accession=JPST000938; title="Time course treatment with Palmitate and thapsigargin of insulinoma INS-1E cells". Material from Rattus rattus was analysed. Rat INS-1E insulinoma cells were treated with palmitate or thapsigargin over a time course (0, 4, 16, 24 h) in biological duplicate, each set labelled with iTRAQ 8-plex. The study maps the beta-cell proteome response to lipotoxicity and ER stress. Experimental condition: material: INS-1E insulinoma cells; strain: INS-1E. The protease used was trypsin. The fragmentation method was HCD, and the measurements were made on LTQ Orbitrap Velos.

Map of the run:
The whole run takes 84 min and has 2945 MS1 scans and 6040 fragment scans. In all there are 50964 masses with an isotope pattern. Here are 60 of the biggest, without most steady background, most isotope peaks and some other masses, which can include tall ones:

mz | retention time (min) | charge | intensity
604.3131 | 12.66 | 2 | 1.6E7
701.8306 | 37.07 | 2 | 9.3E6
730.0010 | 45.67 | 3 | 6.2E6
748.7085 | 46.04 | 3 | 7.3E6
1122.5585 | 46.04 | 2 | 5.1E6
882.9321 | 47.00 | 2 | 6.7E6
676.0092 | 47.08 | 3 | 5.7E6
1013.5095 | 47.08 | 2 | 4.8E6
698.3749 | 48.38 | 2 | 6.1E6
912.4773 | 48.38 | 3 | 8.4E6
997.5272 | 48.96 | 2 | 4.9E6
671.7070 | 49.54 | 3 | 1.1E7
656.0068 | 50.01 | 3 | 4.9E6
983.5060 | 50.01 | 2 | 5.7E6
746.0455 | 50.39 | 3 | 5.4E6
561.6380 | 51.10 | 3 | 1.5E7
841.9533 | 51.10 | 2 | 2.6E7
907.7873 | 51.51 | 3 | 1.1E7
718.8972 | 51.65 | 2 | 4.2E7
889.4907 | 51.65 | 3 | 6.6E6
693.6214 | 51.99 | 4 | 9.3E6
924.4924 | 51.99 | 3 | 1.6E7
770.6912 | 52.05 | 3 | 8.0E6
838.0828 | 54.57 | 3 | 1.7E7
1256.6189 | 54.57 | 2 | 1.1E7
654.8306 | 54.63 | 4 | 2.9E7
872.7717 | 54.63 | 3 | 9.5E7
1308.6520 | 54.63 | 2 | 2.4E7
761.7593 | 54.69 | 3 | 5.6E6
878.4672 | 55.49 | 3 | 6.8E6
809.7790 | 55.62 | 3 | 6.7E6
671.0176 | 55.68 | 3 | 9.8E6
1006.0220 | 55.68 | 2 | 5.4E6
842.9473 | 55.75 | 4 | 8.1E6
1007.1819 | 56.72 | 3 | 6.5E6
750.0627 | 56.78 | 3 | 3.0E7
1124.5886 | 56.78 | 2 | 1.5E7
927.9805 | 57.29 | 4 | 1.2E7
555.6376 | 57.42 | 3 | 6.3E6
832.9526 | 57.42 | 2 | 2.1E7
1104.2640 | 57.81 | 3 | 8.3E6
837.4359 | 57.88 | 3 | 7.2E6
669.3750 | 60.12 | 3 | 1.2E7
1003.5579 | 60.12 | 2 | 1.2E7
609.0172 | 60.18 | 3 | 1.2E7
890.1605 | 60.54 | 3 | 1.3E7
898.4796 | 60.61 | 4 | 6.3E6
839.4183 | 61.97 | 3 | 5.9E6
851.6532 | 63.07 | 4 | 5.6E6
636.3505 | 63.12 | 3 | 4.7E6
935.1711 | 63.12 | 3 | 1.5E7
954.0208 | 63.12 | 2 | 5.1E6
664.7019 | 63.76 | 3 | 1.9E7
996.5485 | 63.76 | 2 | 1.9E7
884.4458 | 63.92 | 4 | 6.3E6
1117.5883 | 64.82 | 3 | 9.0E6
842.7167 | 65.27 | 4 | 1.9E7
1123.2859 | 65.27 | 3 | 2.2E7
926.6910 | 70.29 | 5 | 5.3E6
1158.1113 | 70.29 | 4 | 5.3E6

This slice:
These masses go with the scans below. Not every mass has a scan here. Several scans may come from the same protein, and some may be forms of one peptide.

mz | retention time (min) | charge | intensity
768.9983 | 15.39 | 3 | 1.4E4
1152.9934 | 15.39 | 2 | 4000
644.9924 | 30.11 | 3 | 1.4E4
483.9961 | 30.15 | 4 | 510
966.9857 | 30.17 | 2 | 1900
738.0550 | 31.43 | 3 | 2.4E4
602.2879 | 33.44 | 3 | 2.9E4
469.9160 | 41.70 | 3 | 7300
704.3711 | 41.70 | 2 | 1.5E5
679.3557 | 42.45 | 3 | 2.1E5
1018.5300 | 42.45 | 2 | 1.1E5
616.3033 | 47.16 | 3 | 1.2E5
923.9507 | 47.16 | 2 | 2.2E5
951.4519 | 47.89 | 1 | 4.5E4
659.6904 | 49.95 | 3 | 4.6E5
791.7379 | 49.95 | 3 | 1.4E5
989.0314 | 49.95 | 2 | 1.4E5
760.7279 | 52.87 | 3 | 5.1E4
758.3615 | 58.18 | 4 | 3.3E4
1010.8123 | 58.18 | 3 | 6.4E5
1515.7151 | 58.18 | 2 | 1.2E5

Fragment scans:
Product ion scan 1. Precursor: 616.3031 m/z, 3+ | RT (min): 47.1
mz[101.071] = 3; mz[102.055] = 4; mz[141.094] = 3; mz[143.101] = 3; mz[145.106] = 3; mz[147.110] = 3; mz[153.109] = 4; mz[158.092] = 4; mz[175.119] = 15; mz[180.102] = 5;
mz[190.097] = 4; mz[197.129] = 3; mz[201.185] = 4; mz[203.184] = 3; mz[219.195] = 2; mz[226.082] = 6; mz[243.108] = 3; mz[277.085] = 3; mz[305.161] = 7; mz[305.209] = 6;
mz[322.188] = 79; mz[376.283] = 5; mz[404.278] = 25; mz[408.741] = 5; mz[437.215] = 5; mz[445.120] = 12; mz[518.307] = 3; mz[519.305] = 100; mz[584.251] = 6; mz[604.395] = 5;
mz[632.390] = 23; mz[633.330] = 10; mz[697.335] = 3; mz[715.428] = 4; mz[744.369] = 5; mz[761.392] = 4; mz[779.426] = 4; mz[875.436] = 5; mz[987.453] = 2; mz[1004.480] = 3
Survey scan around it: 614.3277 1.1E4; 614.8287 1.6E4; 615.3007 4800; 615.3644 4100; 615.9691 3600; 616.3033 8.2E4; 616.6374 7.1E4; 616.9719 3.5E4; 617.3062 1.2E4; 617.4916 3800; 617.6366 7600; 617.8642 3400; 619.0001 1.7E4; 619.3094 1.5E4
Top candidate: [+304.2054]-VDIM[+15.9949]ENQIM[+15.9949]DFR (almost certain, 99%)
From: Glutathione S-transferase Mu 5 (Gstm5, Q9Z1B2, Rattus norvegicus)
Assigned peaks:
| m/z | ion |
|---|---|
| 101.071 | Imm-Q |
| 102.055 | Imm-E |
| 158.092 | y1-NH3 |
| 175.119 | y1 |
| 243.108 | int NQ |
| 277.085 | int M[+15.9949]E |
| 305.161 | y2-NH3 |
| 305.209 | tag ion |
| 322.188 | y2 |
| 376.283 | a1 |
| 404.278 | b1 |
| 437.215 | y3 |
| 519.305 | b2 |
| 584.251 | y4 |
| 604.395 | a3 |
| 632.390 | b3 |
| 633.330 | y5-CH4SO |
| 697.335 | y5 |
| 715.428 | b4-CH4SO |
| 761.392 | y6-CH4SO |
| 779.426 | b4 |
| 875.436 | y7-CH4SO |
| 1004.480 | y8-CH4SO |

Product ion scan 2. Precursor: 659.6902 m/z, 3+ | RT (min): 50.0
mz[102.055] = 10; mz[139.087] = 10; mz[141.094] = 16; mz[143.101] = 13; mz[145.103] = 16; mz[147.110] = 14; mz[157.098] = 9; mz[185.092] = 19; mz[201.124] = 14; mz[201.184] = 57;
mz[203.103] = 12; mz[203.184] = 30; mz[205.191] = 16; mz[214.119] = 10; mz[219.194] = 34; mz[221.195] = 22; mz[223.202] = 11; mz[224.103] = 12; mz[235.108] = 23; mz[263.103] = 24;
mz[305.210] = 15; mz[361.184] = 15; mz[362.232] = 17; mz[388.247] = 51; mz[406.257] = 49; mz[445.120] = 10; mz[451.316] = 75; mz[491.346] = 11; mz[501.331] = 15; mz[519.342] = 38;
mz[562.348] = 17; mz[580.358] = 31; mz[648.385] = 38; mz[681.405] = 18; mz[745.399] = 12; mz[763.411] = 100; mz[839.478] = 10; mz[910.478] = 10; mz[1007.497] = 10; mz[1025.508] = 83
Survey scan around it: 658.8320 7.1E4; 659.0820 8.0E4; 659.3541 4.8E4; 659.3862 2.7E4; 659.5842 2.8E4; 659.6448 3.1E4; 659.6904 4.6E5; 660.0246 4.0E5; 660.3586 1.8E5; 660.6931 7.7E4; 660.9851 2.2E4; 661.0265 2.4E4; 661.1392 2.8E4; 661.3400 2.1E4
Top candidate: [+304.2054]-TLEDFDLGTTEK[+304.2054] (almost certain, 99%)
From: Citramalyl-CoA lyase, mitochondrial (Clybl, Q5I0K3, Rattus norvegicus)
Assigned peaks:
| m/z | ion |
|---|---|
| 102.055 | Imm-E |
| 185.092 | int TT-H2O |
| 203.103 | int TT |
| 235.108 | int DF-CO |
| 263.103 | int DF |
| 305.210 | tag ion |
| 406.257 | b1 |
| 451.316 | y1 |
| 491.346 | a2 |
| 501.331 | b2-H2O |
| 519.342 | b2 |
| 562.348 | y2-H2O |
| 580.358 | y2 |
| 648.385 | b3 |
| 681.405 | y3 |
| 745.399 | b4-H2O |
| 763.411 | b4 |
| 839.478 | y5 |
| 910.478 | b5 |
| 1007.497 | b6-H2O |
| 1025.508 | b6 |

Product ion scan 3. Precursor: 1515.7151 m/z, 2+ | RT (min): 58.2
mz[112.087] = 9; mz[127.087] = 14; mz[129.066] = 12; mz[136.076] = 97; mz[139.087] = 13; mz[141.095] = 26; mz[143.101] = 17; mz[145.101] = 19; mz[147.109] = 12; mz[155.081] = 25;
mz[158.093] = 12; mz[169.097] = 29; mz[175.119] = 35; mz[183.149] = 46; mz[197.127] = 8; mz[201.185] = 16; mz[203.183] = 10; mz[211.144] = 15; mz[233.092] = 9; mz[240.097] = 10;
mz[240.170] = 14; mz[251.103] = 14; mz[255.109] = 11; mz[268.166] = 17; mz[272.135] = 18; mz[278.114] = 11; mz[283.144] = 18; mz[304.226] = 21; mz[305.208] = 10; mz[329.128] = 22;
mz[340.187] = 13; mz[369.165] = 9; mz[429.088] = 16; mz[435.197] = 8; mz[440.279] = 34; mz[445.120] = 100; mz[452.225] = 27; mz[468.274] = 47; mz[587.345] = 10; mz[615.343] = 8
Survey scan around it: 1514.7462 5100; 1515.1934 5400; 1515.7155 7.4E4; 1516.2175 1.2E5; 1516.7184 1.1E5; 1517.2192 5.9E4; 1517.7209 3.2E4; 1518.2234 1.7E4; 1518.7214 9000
Top candidate: [+304.2054]-YFYDQC[+57.0215]PAVAGYGPIEQLSDYNR (about even, 60%)
From: Cytochrome b-c1 complex subunit 1, mitochondrial (Uqcrc1, Q68FY0, Rattus norvegicus), if the peptide is right
Assigned peaks:
| m/z | ion |
|---|---|
| 112.087 | Imm-R-NH3 |
| 136.076 | Imm-Y |
| 158.093 | y1-NH3 |
| 175.119 | y1 |
| 268.166 | int PAV |
| 272.135 | y2-NH3 |
| 278.114 | int GYG |
| 305.208 | tag ion |
| 329.128 | int C[+57.0215]PA |
| 340.187 | int PIE |
| 435.197 | y3-NH3 |
| 440.279 | a1 |
| 452.225 | y3 |
| 468.274 | b1 |
| 587.345 | a2 |
| 615.343 | b2 |

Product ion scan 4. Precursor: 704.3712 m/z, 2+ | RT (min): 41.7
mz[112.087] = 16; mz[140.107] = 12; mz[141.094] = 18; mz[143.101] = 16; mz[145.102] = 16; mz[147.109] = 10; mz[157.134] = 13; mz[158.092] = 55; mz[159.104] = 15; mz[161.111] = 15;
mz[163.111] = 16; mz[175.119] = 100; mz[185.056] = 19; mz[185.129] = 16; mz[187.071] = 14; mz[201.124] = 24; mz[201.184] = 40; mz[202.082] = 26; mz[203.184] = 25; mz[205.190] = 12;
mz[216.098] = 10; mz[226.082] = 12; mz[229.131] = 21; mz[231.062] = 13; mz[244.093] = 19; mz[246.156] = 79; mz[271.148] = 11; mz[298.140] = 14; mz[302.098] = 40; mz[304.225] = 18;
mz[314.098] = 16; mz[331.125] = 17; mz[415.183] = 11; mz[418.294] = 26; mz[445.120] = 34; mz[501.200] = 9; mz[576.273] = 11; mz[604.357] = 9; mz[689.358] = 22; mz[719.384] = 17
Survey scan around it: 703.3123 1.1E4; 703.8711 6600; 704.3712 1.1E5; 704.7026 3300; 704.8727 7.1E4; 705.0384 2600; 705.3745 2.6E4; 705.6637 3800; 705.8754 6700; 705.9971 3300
Top candidate: [+304.2054]-LADDLSNEAR (almost certain, 99%)
From: Magnesium transporter MRS2 homolog, mitochondrial (Mrs2, Q9ET09, Rattus norvegicus)
Assigned peaks:
| m/z | ion |
|---|---|
| 112.087 | Imm-R-NH3 |
| 158.092 | y1-NH3 |
| 175.119 | y1 |
| 229.131 | y2-NH3 |
| 246.156 | y2 |
| 302.098 | int ADD |
| 331.125 | int SNE |
| 415.183 | int ADDL |
| 418.294 | b1 |
| 576.273 | y5 |
| 604.357 | b3 |
| 689.358 | y6 |
| 719.384 | b4 |

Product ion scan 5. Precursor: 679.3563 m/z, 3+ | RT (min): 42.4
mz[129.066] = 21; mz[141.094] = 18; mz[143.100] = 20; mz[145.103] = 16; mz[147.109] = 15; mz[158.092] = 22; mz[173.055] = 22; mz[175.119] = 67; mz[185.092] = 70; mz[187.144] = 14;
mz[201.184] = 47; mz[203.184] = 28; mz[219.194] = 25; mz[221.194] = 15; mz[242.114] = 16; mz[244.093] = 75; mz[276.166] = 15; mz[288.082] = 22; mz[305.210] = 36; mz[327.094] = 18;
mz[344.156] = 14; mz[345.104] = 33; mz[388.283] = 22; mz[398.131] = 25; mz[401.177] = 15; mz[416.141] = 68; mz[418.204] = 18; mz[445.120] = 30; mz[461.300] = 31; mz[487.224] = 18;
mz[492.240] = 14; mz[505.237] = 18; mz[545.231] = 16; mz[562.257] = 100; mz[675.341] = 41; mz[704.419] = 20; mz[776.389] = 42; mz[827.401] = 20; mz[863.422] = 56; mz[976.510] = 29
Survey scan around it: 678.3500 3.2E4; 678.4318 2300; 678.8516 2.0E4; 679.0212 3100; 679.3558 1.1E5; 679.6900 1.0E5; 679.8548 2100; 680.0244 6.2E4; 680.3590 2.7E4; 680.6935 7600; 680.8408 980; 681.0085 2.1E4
Top candidate: [+42.0106]-AAGDGDVK[+304.2054]LSTLGSGGER (almost certain, 99%)
From: Membrane-associated progesterone receptor component 2 (Pgrmc2, Q5XIU9, Rattus norvegicus)
Assigned peaks:
| m/z | ion |
|---|---|
| 129.066 | int AG |
| 158.092 | y1-NH3 |
| 173.055 | int GD |
| 175.119 | y1 |
| 185.092 | b2 |
| 242.114 | b3 |
| 244.093 | int AGD |
| 288.082 | int DGD |
| 305.210 | tag ion |
| 344.156 | y3-NH3 |
| 345.104 | int GDGD |
| 401.177 | y4-NH3 |
| 418.204 | y4 |
| 487.224 | y5-H2O |
| 505.237 | y5 |
| 545.231 | y6-NH3 |
| 562.257 | y6 |
| 675.341 | y7 |
| 704.419 | int GDVK[+304.2054] |
| 776.389 | y8 |
| 863.422 | y9 |
| 976.510 | y10 |

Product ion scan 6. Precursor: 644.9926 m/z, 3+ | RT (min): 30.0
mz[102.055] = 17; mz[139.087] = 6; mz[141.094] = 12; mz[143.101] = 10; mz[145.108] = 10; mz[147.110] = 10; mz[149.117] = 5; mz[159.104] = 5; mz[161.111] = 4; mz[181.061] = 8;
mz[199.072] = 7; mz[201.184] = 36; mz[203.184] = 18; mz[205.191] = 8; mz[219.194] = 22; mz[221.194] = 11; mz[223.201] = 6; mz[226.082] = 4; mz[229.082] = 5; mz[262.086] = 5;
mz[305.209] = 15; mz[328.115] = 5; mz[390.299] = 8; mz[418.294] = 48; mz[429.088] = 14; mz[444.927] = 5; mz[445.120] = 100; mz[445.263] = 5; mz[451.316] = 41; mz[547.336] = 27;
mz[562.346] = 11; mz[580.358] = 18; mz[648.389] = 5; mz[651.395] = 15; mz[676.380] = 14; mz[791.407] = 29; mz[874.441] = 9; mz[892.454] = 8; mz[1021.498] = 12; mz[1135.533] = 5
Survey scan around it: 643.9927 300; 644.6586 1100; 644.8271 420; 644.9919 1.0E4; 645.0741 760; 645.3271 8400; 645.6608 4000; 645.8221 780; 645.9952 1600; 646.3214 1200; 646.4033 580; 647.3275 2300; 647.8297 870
Top candidate: [+304.2054]-IEEDTENM[+15.9949]AEK[+304.2054] (almost certain, 99%)
From: VPS37B subunit of ESCRT-I (Vps37b, A0A8I6ACY9, Rattus norvegicus)
Assigned peaks:
| m/z | ion |
|---|---|
| 102.055 | Imm-E |
| 262.086 | int NM[+15.9949] |
| 305.209 | tag ion |
| 390.299 | a1 |
| 418.294 | b1 |
| 451.316 | y1 |
| 547.336 | b2 |
| 562.346 | y2-H2O |
| 580.358 | y2 |
| 648.389 | a3 |
| 651.395 | y3 |
| 676.380 | b3 |
| 791.407 | b4 |
| 874.441 | b5-H2O |
| 892.454 | b5 |
| 1021.498 | b6 |
| 1135.533 | b7 |

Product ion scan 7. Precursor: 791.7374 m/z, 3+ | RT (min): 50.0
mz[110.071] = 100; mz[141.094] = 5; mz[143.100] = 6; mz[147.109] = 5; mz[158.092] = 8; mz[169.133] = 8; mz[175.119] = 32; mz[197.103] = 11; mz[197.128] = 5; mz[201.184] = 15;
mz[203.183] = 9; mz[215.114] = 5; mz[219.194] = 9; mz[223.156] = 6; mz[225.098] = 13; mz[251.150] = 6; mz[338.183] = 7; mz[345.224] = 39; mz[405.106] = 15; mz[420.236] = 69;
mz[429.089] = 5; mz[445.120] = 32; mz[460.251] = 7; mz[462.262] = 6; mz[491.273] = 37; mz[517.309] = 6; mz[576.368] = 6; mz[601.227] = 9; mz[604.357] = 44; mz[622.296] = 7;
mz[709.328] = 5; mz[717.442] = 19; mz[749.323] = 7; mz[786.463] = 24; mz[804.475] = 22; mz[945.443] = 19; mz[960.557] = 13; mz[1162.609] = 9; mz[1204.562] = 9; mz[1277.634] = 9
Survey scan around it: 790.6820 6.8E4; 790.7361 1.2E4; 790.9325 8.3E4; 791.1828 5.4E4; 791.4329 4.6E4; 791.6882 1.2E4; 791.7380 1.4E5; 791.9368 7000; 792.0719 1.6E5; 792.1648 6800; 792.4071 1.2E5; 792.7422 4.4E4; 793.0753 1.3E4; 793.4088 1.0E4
Top candidate: [+304.2054]-N[+0.9840]ALISHLDGTTPVC[+57.0215]EDIGR (almost certain, 99%)
From: Cytochrome b-c1 complex subunit 1, mitochondrial (Uqcrc1, Q68FY0, Rattus norvegicus)
Assigned peaks:
| m/z | ion |
|---|---|
| 110.071 | Imm-H |
| 158.092 | y1-NH3 |
| 169.133 | int PV-CO |
| 175.119 | y1 |
| 197.103 | int SH-CO |
| 197.128 | int PV |
| 215.114 | y2-NH3 |
| 223.156 | int HL-CO |
| 225.098 | int SH |
| 251.150 | int HL |
| 338.183 | int ISH |
| 345.224 | y3 |
| 405.106 | int C[+57.0215]ED |
| 420.236 | b1 |
| 460.251 | y4 |
| 462.262 | b6-H2O++ |
| 491.273 | b2 |
| 576.368 | a3 |
| 601.227 | int PVC[+57.0215]ED |
| 604.357 | b3 |
| 717.442 | b4 |
| 749.323 | y6 |
| 786.463 | b5-H2O |
| 804.475 | b5 |
| 945.443 | y8 |
| 1204.562 | y11 |

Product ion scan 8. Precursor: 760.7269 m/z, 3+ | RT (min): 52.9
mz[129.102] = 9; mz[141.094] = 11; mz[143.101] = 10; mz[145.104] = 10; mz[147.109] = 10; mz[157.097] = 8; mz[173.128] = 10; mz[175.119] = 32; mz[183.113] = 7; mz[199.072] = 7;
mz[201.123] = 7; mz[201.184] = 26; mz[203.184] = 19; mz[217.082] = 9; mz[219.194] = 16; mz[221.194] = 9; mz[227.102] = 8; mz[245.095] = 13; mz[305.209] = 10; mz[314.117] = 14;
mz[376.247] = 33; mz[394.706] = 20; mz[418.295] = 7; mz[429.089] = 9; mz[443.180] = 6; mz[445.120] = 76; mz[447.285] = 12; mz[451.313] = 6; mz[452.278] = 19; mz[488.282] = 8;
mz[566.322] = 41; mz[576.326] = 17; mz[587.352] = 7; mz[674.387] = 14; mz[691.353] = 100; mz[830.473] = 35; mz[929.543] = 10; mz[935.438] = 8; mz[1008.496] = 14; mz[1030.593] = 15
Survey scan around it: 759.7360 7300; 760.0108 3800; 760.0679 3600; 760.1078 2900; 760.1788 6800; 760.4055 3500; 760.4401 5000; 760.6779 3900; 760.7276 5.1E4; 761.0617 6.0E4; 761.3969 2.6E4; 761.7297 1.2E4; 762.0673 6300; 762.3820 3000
Top candidate: [+304.2054]-AAEDPM[+15.9949]SEVTVGVSVLAER (almost certain, 99%)
From: Protein kinase C delta type (Prkcd, P09215, Rattus norvegicus)
Assigned peaks:
| m/z | ion |
|---|---|
| 129.102 | int VG-CO |
| 157.097 | int VG |
| 173.128 | int VT-CO |
| 175.119 | y1 |
| 183.113 | int VT-H2O |
| 199.072 | int SE-H2O |
| 201.123 | int VT |
| 217.082 | int SE |
| 245.095 | int PM[+15.9949] |
| 305.209 | tag ion |
| 376.247 | b1 |
| 447.285 | b2 |
| 488.282 | y4 |
| 576.326 | b3 |
| 587.352 | y5 |
| 674.387 | y6 |
| 691.353 | b4 |
| 830.473 | y8 |
| 929.543 | y9 |
| 935.438 | b6 |
| 1030.593 | y10 |

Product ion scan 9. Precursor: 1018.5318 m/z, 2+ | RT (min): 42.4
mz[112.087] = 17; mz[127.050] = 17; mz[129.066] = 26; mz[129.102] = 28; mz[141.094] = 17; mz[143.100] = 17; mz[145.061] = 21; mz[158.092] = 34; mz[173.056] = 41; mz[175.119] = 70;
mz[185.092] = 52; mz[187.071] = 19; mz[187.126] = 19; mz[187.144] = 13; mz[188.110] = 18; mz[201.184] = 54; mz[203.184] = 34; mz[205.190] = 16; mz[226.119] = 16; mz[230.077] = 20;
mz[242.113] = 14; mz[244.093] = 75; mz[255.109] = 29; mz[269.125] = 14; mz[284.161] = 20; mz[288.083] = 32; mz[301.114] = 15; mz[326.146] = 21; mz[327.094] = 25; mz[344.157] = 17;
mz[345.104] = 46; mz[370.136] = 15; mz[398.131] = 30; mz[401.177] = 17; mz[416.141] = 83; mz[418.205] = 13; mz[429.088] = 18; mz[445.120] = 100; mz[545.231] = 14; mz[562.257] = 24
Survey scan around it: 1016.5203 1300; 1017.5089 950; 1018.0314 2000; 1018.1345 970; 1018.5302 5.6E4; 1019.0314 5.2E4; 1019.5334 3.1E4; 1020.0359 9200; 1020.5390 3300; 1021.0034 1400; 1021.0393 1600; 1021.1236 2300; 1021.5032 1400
Same neutral mass as scan 5, in a different charge state and at about the same time. Shared peaks include scan 5's b2, b3, y1, y4 and y6.
Top candidate: [+42.0106]-AAGDGDVK[+304.2054]LSTLGSGGER (highly likely, 90%)
From: Membrane-associated progesterone receptor component 2 (Pgrmc2, Q5XIU9, Rattus norvegicus)
Assigned peaks:
| m/z | ion |
|---|---|
| 112.087 | Imm-R-NH3 |
| 158.092 | y1-NH3 |
| 175.119 | y1 |
| 185.092 | b2 |
| 230.077 | int GDG |
| 242.113 | b3 |
| 244.093 | int AGD |
| 288.083 | int DGD |
| 301.114 | int AGDG |
| 344.157 | y3-NH3 |
| 345.104 | int GDGD |
| 401.177 | y4-NH3 |
| 418.205 | y4 |
| 545.231 | y6-NH3 |
| 562.257 | y6 |

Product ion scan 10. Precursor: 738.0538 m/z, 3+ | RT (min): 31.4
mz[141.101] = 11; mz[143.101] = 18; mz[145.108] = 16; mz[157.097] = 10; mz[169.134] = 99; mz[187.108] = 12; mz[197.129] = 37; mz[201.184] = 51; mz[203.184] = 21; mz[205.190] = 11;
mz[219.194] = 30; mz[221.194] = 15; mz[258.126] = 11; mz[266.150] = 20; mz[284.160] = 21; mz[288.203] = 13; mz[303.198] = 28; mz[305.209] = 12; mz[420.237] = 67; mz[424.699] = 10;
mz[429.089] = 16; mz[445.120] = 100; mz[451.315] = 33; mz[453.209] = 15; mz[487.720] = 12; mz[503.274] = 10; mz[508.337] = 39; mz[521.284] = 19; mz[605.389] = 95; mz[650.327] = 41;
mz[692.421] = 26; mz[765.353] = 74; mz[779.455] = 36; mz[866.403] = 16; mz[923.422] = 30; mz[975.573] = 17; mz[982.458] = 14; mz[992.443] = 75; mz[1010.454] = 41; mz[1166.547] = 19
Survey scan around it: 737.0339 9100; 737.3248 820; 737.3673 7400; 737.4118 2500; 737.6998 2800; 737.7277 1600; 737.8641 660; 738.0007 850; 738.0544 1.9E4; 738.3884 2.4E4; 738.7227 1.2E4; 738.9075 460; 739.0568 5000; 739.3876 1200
Top candidate: [+304.2054]-DTEDTGSVGAPVSSPGK[+304.2054] (almost certain, 99%)
From: Solute carrier family 52, riboflavin transporter, member 3 (Slc52a3, Q4FZU9, Rattus norvegicus)
Assigned peaks:
| m/z | ion |
|---|---|
| 157.097 | int VG |
| 169.134 | int PV-CO |
| 187.108 | int SV |
| 197.129 | int PV |
| 266.150 | int PVS-H2O |
| 284.160 | int PVS |
| 303.198 | y3++ |
| 305.209 | tag ion |
| 420.237 | b1 |
| 451.315 | y1 |
| 503.274 | b2-H2O |
| 508.337 | y2 |
| 521.284 | b2 |
| 605.389 | y3 |
| 650.327 | b3 |
| 692.421 | y4 |
| 765.353 | b4 |
| 779.455 | y5 |
| 866.403 | b5 |
| 923.422 | b6 |
| 975.573 | y7 |
| 982.458 | a7 |
| 992.443 | b7-H2O |
| 1010.454 | b7 |
| 1166.547 | b9 |

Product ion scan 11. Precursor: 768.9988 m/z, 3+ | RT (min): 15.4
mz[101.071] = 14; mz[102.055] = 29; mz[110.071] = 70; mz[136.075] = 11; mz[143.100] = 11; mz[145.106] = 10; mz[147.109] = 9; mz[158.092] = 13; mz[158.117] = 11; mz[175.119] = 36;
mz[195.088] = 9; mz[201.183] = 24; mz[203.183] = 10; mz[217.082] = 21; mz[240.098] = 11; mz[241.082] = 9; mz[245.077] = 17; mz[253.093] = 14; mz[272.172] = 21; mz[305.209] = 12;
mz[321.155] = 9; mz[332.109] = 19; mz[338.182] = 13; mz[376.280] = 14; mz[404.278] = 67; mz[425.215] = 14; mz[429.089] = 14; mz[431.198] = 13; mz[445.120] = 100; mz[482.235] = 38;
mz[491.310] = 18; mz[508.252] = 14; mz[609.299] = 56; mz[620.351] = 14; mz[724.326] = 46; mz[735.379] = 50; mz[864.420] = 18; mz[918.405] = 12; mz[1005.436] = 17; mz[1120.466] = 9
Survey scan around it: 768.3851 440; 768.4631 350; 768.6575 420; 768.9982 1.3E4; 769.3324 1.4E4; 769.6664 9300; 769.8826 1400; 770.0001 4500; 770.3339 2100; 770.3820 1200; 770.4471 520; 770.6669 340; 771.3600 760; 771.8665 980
Top candidate: [+304.2054]-VSEDEQEDSGHDTM[+15.9949]SYR (almost certain, 99%)
From: Phosphatidylinositol 3,4,5-trisphosphate-dependent Rac exchanger 1 protein (Prex1, A0A8I6GLR6, Rattus norvegicus)
Assigned peaks:
| m/z | ion |
|---|---|
| 101.071 | Imm-Q |
| 102.055 | Imm-E |
| 110.071 | Imm-H |
| 136.075 | Imm-Y |
| 158.092 | y1-NH3 |
| 175.119 | y1 |
| 305.209 | tag ion |
| 321.155 | y2-NH3 |
| 332.109 | int SED |
| 338.182 | y2 |
| 376.280 | a1 |
| 404.278 | b1 |
| 425.215 | y3 |
| 491.310 | b2 |
| 508.252 | y4-CH4SO |
| 609.299 | y5-CH4SO |
| 620.351 | b3 |
| 724.326 | y6-CH4SO |
| 735.379 | b4 |
| 864.420 | b5 |
| 918.405 | y8-CH4SO |
| 1005.436 | y9-CH4SO |
| 1120.466 | y10-CH4SO |

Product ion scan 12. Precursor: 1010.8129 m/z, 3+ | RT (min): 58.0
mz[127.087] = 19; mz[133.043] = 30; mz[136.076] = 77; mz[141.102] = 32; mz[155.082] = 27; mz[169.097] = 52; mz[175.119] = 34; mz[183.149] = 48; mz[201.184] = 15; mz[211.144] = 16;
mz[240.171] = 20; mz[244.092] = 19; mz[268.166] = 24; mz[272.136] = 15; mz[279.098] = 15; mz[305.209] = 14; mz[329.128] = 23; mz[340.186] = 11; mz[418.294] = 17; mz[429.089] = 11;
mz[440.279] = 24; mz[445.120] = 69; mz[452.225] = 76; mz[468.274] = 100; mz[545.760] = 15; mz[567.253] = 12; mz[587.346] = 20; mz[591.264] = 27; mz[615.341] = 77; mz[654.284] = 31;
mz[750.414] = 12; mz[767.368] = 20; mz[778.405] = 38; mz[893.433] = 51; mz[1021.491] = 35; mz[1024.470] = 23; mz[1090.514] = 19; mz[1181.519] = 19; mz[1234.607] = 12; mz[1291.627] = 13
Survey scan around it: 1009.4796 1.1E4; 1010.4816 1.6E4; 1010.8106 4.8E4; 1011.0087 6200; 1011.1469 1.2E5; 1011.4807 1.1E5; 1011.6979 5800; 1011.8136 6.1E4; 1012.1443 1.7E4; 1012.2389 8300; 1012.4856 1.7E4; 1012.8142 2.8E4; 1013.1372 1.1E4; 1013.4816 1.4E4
Top candidate: [+304.2054]-YFYDQC[+57.0215]PAVAGYGPIEQLSDYNR (almost certain, 99%)
From: Cytochrome b-c1 complex subunit 1, mitochondrial (Uqcrc1, Q68FY0, Rattus norvegicus)
Assigned peaks:
| m/z | ion |
|---|---|
| 127.087 | int GP-CO |
| 133.043 | Imm-C(cam) |
| 136.076 | Imm-Y |
| 141.102 | int PA-CO |
| 155.082 | int GP |
| 169.097 | int PA |
| 175.119 | y1 |
| 183.149 | int PI-CO |
| 211.144 | int PI |
| 244.092 | int DQ |
| 268.166 | int PAV |
| 272.136 | y2-NH3 |
| 279.098 | int YD |
| 305.209 | tag ion |
| 329.128 | int C[+57.0215]PA |
| 340.186 | int PIE |
| 440.279 | a1 |
| 452.225 | y3 |
| 468.274 | b1 |
| 567.253 | y4 |
| 587.346 | a2 |
| 615.341 | b2 |
| 654.284 | y5 |
| 750.414 | a3 |
| 767.368 | y6 |
| 778.405 | b3 |
| 893.433 | b4 |
| 1021.491 | b5 |
| 1024.470 | y8 |
| 1181.519 | b6 |
| 1234.607 | y10 |
| 1291.627 | y11 |

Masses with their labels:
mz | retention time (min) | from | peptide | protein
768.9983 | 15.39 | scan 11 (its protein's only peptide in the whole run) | [+304.2054]-VSEDEQEDSGHDTM[+15.9949]SYR | Prex1 (rests on one peptide)
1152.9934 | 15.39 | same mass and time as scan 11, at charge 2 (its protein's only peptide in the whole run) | [+304.2054]-VSEDEQEDSGHDTM[+15.9949]SYR | Prex1 (rests on one peptide)
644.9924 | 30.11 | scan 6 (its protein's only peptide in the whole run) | [+304.2054]-IEEDTENM[+15.9949]AEK[+304.2054] | Vps37b (rests on one peptide)
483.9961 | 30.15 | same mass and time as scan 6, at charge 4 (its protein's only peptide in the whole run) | [+304.2054]-IEEDTENM[+15.9949]AEK[+304.2054] | Vps37b (rests on one peptide)
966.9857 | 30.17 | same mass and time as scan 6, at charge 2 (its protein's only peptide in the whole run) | [+304.2054]-IEEDTENM[+15.9949]AEK[+304.2054] | Vps37b (rests on one peptide)
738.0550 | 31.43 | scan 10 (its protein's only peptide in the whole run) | [+304.2054]-DTEDTGSVGAPVSSPGK[+304.2054] | Slc52a3 (rests on one peptide)
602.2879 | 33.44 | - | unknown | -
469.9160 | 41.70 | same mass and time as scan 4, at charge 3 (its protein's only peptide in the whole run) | [+304.2054]-LADDLSNEAR | Mrs2 (rests on one peptide)
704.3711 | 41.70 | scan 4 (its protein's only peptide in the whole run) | [+304.2054]-LADDLSNEAR | Mrs2 (rests on one peptide)
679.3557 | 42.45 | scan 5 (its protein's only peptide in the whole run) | [+42.0106]-AAGDGDVK[+304.2054]LSTLGSGGER | Pgrmc2 (rests on one peptide)
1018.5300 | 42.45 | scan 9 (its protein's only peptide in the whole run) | [+42.0106]-AAGDGDVK[+304.2054]LSTLGSGGER | Pgrmc2 (rests on one peptide)
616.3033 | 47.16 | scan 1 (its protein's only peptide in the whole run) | [+304.2054]-VDIM[+15.9949]ENQIM[+15.9949]DFR | Gstm5 (rests on one peptide)
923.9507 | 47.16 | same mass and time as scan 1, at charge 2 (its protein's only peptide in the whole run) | [+304.2054]-VDIM[+15.9949]ENQIM[+15.9949]DFR | Gstm5 (rests on one peptide)
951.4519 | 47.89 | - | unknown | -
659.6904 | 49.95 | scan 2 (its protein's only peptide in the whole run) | [+304.2054]-TLEDFDLGTTEK[+304.2054] | Clybl (rests on one peptide)
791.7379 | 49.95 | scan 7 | [+304.2054]-N[+0.9840]ALISHLDGTTPVC[+57.0215]EDIGR | Uqcrc1
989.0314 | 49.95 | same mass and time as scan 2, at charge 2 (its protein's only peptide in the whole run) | [+304.2054]-TLEDFDLGTTEK[+304.2054] | Clybl (rests on one peptide)
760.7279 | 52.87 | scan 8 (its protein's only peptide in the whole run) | [+304.2054]-AAEDPM[+15.9949]SEVTVGVSVLAER | Prkcd (rests on one peptide)
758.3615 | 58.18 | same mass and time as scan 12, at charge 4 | [+304.2054]-YFYDQC[+57.0215]PAVAGYGPIEQLSDYNR | Uqcrc1
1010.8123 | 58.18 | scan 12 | [+304.2054]-YFYDQC[+57.0215]PAVAGYGPIEQLSDYNR | Uqcrc1
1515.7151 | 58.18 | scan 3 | [+304.2054]-YFYDQC[+57.0215]PAVAGYGPIEQLSDYNR (uncertain) | Uqcrc1, if the peptide is right

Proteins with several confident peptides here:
- Scans 7 and 12: 2 peptides of Cytochrome b-c1 complex subunit 1, mitochondrial (Uqcrc1, Q68FY0, Rattus norvegicus). These scans cover residues 397-415 and 448-470 of its 480 residues. Scan 3 may belong here too.